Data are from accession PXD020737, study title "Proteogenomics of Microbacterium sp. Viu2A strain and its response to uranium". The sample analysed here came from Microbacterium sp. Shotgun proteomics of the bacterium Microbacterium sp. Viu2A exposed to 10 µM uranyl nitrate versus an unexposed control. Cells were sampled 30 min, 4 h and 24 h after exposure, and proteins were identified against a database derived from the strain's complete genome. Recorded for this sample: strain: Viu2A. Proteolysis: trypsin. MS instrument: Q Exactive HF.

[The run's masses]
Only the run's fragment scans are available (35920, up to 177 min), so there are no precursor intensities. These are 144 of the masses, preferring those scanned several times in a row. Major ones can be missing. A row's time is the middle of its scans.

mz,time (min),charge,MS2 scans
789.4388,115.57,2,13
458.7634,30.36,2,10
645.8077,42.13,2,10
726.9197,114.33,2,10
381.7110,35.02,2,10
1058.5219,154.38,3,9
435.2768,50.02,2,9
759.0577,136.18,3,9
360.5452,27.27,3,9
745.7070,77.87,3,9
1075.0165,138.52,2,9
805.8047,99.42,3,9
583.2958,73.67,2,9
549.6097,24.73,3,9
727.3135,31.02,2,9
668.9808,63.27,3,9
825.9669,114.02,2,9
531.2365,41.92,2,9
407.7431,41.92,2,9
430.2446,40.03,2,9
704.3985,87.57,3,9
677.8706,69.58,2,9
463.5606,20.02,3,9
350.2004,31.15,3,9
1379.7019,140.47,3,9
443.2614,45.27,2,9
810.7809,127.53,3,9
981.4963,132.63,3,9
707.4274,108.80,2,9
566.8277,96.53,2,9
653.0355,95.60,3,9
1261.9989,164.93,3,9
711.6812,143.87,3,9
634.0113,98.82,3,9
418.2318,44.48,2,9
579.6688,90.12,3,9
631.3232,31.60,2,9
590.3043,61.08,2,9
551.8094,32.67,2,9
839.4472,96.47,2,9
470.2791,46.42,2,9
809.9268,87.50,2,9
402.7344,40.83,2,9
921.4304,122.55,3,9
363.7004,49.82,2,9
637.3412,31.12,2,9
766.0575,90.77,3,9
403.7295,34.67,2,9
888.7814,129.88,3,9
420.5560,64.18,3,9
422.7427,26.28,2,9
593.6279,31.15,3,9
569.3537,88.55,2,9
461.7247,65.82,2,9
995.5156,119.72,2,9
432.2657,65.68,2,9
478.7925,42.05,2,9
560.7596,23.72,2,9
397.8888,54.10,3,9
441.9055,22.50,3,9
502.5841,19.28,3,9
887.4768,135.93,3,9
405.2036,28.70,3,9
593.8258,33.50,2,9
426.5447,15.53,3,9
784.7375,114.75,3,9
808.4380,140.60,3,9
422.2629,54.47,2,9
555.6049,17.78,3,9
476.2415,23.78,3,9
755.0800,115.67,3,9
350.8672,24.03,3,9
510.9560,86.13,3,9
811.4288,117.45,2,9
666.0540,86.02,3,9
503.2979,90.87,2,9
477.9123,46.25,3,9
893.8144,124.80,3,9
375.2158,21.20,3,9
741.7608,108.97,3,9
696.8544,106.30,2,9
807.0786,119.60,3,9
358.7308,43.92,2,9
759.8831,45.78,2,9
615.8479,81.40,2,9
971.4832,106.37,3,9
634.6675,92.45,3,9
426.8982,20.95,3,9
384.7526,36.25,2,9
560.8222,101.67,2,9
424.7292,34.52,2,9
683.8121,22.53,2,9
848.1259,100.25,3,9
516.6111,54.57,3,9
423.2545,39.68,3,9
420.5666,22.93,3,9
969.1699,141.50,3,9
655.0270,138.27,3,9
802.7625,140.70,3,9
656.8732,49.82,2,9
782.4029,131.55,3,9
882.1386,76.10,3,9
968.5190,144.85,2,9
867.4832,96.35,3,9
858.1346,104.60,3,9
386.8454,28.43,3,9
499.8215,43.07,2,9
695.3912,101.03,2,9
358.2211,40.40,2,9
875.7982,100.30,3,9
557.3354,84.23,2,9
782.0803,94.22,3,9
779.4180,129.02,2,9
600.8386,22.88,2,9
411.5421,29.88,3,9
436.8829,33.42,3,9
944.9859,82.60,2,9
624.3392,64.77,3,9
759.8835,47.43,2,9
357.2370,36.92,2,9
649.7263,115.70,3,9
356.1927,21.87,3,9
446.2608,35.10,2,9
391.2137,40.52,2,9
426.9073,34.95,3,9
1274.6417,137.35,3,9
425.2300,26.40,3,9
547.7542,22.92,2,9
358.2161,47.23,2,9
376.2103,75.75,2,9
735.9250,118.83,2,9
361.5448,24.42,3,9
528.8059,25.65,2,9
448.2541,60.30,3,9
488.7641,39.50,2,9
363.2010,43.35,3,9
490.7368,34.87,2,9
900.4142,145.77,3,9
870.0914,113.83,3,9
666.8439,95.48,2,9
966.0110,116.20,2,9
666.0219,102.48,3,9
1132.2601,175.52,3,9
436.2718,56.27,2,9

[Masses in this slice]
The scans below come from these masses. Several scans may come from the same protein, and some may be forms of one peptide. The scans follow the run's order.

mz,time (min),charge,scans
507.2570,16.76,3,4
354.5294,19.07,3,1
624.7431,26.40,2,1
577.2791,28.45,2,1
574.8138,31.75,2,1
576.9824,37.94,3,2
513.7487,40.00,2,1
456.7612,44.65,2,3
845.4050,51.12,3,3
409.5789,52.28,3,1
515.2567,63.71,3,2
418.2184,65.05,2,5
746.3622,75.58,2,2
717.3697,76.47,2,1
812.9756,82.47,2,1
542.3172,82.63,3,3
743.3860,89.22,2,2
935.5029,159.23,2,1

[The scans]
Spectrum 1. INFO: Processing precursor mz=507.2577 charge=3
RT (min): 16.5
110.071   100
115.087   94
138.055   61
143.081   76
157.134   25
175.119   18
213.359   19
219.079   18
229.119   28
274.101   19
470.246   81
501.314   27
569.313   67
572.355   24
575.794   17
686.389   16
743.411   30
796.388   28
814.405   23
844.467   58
Peak identities:
501.31 → y(4)+
572.36 → y(5)+ +A
686.39 → y(6)+ +N
743.41 → y(7)+ +G
844.47 → y(8)+ +T
143.08 → b(2)+ +AA
115.09 → a(2)+
274.10 → int DSA
Possible peptides: {"AALDSAM(ox)TGNAPTRK": "90%"}
Protein: non-specific serine/threonine protein kinase (MLI01_01260, A0A4Y4B0H0, Microbacterium maritypicum)

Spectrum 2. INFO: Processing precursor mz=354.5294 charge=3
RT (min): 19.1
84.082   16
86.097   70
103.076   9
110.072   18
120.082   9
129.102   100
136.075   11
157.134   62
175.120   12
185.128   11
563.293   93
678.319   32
Peak identities:
175.12 → y(1)+ +R
563.29 → y(4)+ +PYQ
678.32 → y(5)+ +D
185.13 → b(2)+ +AL
157.13 → a(2)+
84.08 → immonium K-NH3
86.10 → immonium L/I
136.08 → immonium Y
Possible peptides: {"ALAKDPYQR": "99%"}
Protein: non-specific serine/threonine protein kinase (MLI01_01260, A0A4Y4B0H0, Microbacterium maritypicum)

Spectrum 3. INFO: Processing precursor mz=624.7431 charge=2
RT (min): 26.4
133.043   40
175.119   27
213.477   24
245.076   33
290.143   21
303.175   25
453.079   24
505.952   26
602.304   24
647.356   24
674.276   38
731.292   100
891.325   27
Peak identities:
175.12 → y(1)+ +R
290.14 → y(2)+ +D
674.28 → y(6)+
731.29 → y(7)+ +G
891.33 → y(8)+ +C(cam)
245.08 → b(2)+ +ED
133.04 → immonium C(cam)
Possible peptides: {"EDLC(cam)GPGDDDR": "99%"}
Protein: DUF2142 domain-containing protein (NMQ05_11450, A0ACD4B2U7, Microbacterium maritypicum)

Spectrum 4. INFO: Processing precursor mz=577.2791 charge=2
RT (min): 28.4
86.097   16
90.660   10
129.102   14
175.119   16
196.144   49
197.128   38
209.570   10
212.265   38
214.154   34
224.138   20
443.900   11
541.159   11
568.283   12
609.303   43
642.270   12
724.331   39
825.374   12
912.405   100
Peak identities:
175.12 → y(1)+ +R
609.30 → y(5)+
724.33 → y(6)+ +D
825.37 → y(7)+ +T
912.41 → y(8)+ +S
224.14 → b(2)-H2O+
214.15 → a(2)+
86.10 → immonium L/I
Possible peptides: {"QLSTDTTMTR": "99%"}
Protein: non-specific serine/threonine protein kinase (MLI01_01260, A0A4Y4B0H0, Microbacterium maritypicum)

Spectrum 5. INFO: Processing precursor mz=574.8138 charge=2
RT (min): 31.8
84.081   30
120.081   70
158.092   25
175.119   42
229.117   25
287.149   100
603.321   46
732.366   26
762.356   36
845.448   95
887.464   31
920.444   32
Peak identities:
175.12 → y(1)+ +R
603.32 → y(6)+
732.37 → y(7)+ +E
845.45 → y(8)+ +L
158.09 → y(1)-NH3+
287.15 → b(2)-NH3+
120.08 → immonium F
Possible peptides: {"FRLEAQAASR": "99%"}
Protein: non-specific serine/threonine protein kinase (MLI01_01260, A0A4Y4B0H0, Microbacterium maritypicum)

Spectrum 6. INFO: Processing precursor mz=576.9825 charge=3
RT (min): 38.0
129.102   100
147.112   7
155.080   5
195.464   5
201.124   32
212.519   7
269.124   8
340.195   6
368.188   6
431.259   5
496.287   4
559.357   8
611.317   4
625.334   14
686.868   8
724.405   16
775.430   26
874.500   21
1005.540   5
Peak identities:
147.11 → y(1)+ +K
431.26 → y(4)+ +GQV
559.36 → y(5)+ +K
775.43 → y(7)+ +TD
874.50 → y(8)+ +V
1005.54 → y(9)+ +M
686.87 → y(13)++
625.33 → b(6)+
724.41 → b(7)+ +V
129.10 → y(1)-H2O+
201.12 → a(2)+
155.08 → int PG
269.12 → int PGN
Possible peptides: {"DIKPGNVMVTDKGQVK": "99%"}
Protein: non-specific serine/threonine protein kinase (MLI01_01260, A0A4Y4B0H0, Microbacterium maritypicum)

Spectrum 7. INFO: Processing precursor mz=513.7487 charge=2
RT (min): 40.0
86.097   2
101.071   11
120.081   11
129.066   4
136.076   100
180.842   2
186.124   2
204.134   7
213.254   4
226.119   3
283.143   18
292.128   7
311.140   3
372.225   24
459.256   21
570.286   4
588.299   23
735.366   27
Peak identities:
204.13 → y(2)+ +GK
372.23 → y(4)+ +PA
459.26 → y(5)+ +S
588.30 → y(6)+ +E
735.37 → y(7)+ +F
129.07 → b(2)+ +GA
292.13 → b(3)+ +Y
186.12 → y(2)-H2O+
570.29 → y(6)-H2O+
101.07 → a(2)+
226.12 → int PAG
283.14 → int YF-CO
311.14 → int YF
120.08 → immonium F
136.08 → immonium Y
Possible peptides: {"GAYFESPAGK": "99%"}
Protein: 1,2-phenylacetyl-CoA epoxidase subunit B (paaB, A0ACD4B9L8, Microbacterium maritypicum)

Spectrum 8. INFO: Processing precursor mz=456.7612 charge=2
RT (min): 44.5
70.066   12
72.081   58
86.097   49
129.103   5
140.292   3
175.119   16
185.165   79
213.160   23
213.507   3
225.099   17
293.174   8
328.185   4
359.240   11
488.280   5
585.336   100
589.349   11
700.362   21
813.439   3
Peak identities:
175.12 → y(1)+ +R
359.24 → y(3)+ +LA
488.28 → y(4)+ +E
585.34 → y(5)+ +P
293.17 → y(5)++
700.36 → y(6)+ +D
813.44 → y(7)+ +L
213.16 → b(2)+ +VL
328.19 → b(3)+ +D
185.17 → a(2)+
70.07 → immonium P
72.08 → immonium V
86.10 → immonium L/I
Possible peptides: {"VLDPELAR": "99%"}
Protein: non-specific serine/threonine protein kinase (MLI01_01260, A0A4Y4B0H0, Microbacterium maritypicum)

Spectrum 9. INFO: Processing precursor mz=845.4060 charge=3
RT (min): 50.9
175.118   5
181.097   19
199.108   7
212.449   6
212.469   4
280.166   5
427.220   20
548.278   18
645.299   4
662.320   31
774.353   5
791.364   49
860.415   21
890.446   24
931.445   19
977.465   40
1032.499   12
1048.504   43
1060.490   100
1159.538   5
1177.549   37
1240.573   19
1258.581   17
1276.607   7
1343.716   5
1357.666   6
Peak identities:
175.12 → y(1)+ +R
548.28 → y(5)+
662.32 → y(6)+ +N
791.36 → y(7)+ +E
890.45 → y(8)+ +V
977.47 → y(9)+ +S
1048.50 → y(10)+ +A
1177.55 → y(11)+ +E
1276.61 → y(12)+ +V
860.42 → b(8)+
931.45 → b(9)+ +A
1060.49 → b(10)+ +E
1258.58 → b(12)+ +PT
1357.67 → b(13)+ +V
645.30 → y(6)-NH3+
774.35 → y(7)-NH3+
1159.54 → y(11)-H2O+
1240.57 → b(12)-H2O+
1032.50 → a(10)+
181.10 → int PT-H2O
199.11 → int PT
427.22 → int EPTV
Possible peptides: {"STGERDTIAEPTVEASVENGTTNR": "99%"}
Protein: Xaa-Pro aminopeptidase (F6W70_05575, A0AAD3ZZT5, Microbacterium maritypicum)

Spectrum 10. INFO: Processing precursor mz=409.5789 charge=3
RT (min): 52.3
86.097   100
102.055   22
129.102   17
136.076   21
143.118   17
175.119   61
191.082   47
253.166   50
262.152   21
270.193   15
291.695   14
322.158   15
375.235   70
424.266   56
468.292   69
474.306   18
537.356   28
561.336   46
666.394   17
Peak identities:
175.12 → y(1)+ +R
262.15 → y(2)+ +S
375.24 → y(3)+ +I
474.31 → y(4)+ +V
561.34 → y(5)+ +S
270.19 → b(2)+ +IR
424.27 → b(4)+ +PG
537.36 → b(5)+ +I
666.39 → b(6)+ +E
253.17 → b(2)-NH3+
86.10 → immonium L/I
102.06 → immonium E
Possible peptides: {"IRPGIESVISR": "99%"}
Protein: Isocitrate lyase (aceA, A0AAD3X355, Microbacterium maritypicum)

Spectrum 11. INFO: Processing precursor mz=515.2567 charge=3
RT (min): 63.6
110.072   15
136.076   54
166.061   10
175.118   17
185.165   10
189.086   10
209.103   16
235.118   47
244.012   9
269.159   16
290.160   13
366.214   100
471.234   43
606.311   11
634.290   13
Peak identities:
269.16 → y(2)+ +HL
366.21 → y(3)+ +P
209.10 → b(2)+ +HA
471.23 → b(4)+ +VY
634.29 → b(5)+ +Y
290.16 → b(3)-H2O+
235.12 → int PH
110.07 → immonium H
136.08 → immonium Y
Possible peptides: {"HAVYYTASEGVPHL": "90%"}
Protein: 1,2-phenylacetyl-CoA epoxidase subunit B (paaB, A0ACD4B9L8, Microbacterium maritypicum)

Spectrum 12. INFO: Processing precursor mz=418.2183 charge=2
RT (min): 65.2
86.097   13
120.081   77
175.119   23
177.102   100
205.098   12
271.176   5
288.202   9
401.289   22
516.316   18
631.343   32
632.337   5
Peak identities:
175.12 → y(1)+ +R
288.20 → y(2)+ +I
401.29 → y(3)+ +I
516.32 → y(4)+ +D
631.34 → y(5)+ +D
205.10 → b(2)+ +GF
271.18 → y(2)-NH3+
177.10 → a(2)+
86.10 → immonium L/I
120.08 → immonium F
Possible peptides: {"GFDDIIR": "99%"}
Protein: Xaa-Pro aminopeptidase (F6W70_05575, A0AAD3ZZT5, Microbacterium maritypicum)

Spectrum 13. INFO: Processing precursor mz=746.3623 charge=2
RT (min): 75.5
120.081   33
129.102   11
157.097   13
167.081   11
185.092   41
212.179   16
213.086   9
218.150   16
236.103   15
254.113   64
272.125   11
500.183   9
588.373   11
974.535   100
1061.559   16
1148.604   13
Peak identities:
218.15 → y(2)+ +AK
588.37 → y(6)+
974.54 → y(10)+
1061.56 → y(11)+ +S
1148.60 → y(12)+ +S
129.10 → y(1)-H2O+
500.18 → b(5)-H2O+
157.10 → int PS-CO
167.08 → int PS-H2O
185.09 → int PS
213.09 → int DP
254.11 → int PSS-H2O
272.13 → int PSS
Possible peptides: {"MDPSSPSAMASLVAK": "90%"}
Protein: Phosphoglucomutase (Alpha-D-glucose-1,6-bisphosphate-dependent) (pgm, A0ACD4B4C6, Microbacterium maritypicum)

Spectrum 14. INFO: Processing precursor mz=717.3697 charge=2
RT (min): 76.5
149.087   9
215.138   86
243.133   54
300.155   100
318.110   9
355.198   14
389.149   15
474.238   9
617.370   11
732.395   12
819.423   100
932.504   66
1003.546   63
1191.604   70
Peak identities:
617.37 → y(6)+
732.40 → y(7)+ +D
819.42 → y(8)+ +S
932.50 → y(9)+ +L
1003.55 → y(10)+ +A
1191.60 → y(12)+ +GM
243.13 → b(2)+ +IE
300.16 → b(3)+ +G
215.14 → a(2)+
318.11 → int EGM
389.15 → int EGMA
Possible peptides: {"IEGMALSDATNALK": "99%"}
Protein: non-specific serine/threonine protein kinase (MLI01_01260, A0A4Y4B0H0, Microbacterium maritypicum)

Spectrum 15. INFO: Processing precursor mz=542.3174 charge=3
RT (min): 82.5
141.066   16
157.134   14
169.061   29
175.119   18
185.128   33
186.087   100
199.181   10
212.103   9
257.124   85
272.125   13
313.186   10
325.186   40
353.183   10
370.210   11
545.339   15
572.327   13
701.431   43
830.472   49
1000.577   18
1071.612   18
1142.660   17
Peak identities:
175.12 → y(1)+ +R
545.34 → y(4)+ +KLE
701.43 → y(6)+ +GV
830.47 → y(7)+ +E
1000.58 → y(9)+ +GL
1071.61 → y(10)+ +A
1142.66 → y(11)+ +A
186.09 → b(2)+ +AN
257.12 → b(3)+ +A
370.21 → b(4)+ +L
169.06 → b(2)-NH3+
353.18 → b(4)-NH3+
157.13 → int AL-CO
185.13 → int AL
313.19 → int IAAG
Possible peptides: {"ANALIAAGLEGVKLER": "99%"}
Protein: Phosphoglucomutase (Alpha-D-glucose-1,6-bisphosphate-dependent) (pgm, A0ACD4B4C6, Microbacterium maritypicum)

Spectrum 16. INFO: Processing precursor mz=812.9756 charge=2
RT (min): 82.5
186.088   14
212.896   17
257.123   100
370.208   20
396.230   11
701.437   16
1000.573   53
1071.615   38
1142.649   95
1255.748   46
Same neutral mass as scan 15, in a different charge state and at about the same time. Recurring here: scan 15's b(2)+, b(3)+, b(4)+, y(6)+, y(9)+, y(10)+ and y(11)+.
Peak identities:
701.44 → y(6)+
1000.57 → y(9)+ +GLE
1071.62 → y(10)+ +A
1142.65 → y(11)+ +A
1255.75 → y(12)+ +I
186.09 → b(2)+ +AN
257.12 → b(3)+ +A
370.21 → b(4)+ +L
Possible peptides: {"ANALIAAGLEGVKLER": "90%"}
Protein: Phosphoglucomutase (Alpha-D-glucose-1,6-bisphosphate-dependent) (pgm, A0ACD4B4C6, Microbacterium maritypicum)

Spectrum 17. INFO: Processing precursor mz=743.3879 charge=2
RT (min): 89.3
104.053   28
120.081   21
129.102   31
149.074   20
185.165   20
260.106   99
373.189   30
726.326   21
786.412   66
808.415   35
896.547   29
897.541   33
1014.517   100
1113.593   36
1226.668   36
Peak identities:
786.41 → y(7)+
1014.52 → y(9)+ +DI
1113.59 → y(10)+ +V
1226.67 → y(11)+ +L
260.11 → b(2)+ +MQ
373.19 → b(3)+ +L
104.05 → immonium M
Possible peptides: {"MQLVDITQGPLDR": "90%"}
Protein: PH domain-containing protein (PWF71_03185, A0AAJ5VCF8, Microbacterium maritypicum)

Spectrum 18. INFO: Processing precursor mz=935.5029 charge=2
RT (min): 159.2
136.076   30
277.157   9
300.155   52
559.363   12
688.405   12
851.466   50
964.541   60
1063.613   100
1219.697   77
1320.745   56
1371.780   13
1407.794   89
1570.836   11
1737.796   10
Peak identities:
559.36 → y(5)+
688.41 → y(6)+ +E
851.47 → y(7)+ +Y
964.54 → y(8)+ +L
1063.61 → y(9)+ +V
1219.70 → y(11)+ +GV
1320.75 → y(12)+ +T
1407.79 → y(13)+ +S
1570.84 → y(14)+ +Y
300.16 → b(3)+ +ADL
136.08 → immonium Y
Possible peptides: {"ADLYSTGVVLYELLTGR": "99%"}
Protein: non-specific serine/threonine protein kinase (MLI01_01260, A0A4Y4B0H0, Microbacterium maritypicum)

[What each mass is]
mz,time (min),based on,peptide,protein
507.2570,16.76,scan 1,AALDSAM(ox)TGNAPTRK,non-specific serine/threonine protein kinase (A0A4Y4B0H0)
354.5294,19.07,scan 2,ALAKDPYQR,non-specific serine/threonine protein kinase (A0A4Y4B0H0)
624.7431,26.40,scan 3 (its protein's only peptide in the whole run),EDLC(cam)GPGDDDR,DUF2142 domain-containing protein (A0ACD4B2U7) (rests on one peptide)
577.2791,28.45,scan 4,QLSTDTTMTR,non-specific serine/threonine protein kinase (A0A4Y4B0H0)
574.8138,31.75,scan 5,FRLEAQAASR,non-specific serine/threonine protein kinase (A0A4Y4B0H0)
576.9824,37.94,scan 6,DIKPGNVMVTDKGQVK,non-specific serine/threonine protein kinase (A0A4Y4B0H0)
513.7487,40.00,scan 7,GAYFESPAGK,paaB
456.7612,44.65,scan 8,VLDPELAR,non-specific serine/threonine protein kinase (A0A4Y4B0H0)
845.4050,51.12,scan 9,STGERDTIAEPTVEASVENGTTNR,Xaa-Pro aminopeptidase (A0AAD3ZZT5)
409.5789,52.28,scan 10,IRPGIESVISR,aceA
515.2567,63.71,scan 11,HAVYYTASEGVPHL,paaB
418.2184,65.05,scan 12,GFDDIIR,Xaa-Pro aminopeptidase (A0AAD3ZZT5)
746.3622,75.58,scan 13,MDPSSPSAMASLVAK,pgm
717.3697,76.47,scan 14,IEGMALSDATNALK,non-specific serine/threonine protein kinase (A0A4Y4B0H0)
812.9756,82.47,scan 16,ANALIAAGLEGVKLER,pgm
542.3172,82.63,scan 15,ANALIAAGLEGVKLER,pgm
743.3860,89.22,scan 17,MQLVDITQGPLDR,PH domain-containing protein (A0AAJ5VCF8)
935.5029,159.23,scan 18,ADLYSTGVVLYELLTGR,non-specific serine/threonine protein kinase (A0A4Y4B0H0)

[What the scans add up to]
- Scans 1, 2, 4, 5, 6, 8, 14 and 18: 8 peptides of non-specific serine/threonine protein kinase (MLI01_01260, A0A4Y4B0H0, Microbacterium maritypicum). These scans cover residues 42-49, 57-66, 141-156, 200-216, 257-265, 274-288, 314-323 and 438-451 of its 562 residues.
- Scans 7 and 11: 2 peptides of 1,2-phenylacetyl-CoA epoxidase subunit B (paaB, A0ACD4B9L8, Microbacterium maritypicum). These scans cover residues 75-84 and 88-101 of its 101 residues.
- Scans 9 and 12: 2 peptides of Xaa-Pro aminopeptidase (F6W70_05575, A0AAD3ZZT5, Microbacterium maritypicum). These scans cover residues 2-25 and 218-224 of its 473 residues.
- Scans 13, 15 and 16: 2 peptides of Phosphoglucomutase (Alpha-D-glucose-1,6-bisphosphate-dependent) (pgm, A0ACD4B4C6, Microbacterium maritypicum). These scans cover residues 179-194 and 280-294 of its 547 residues.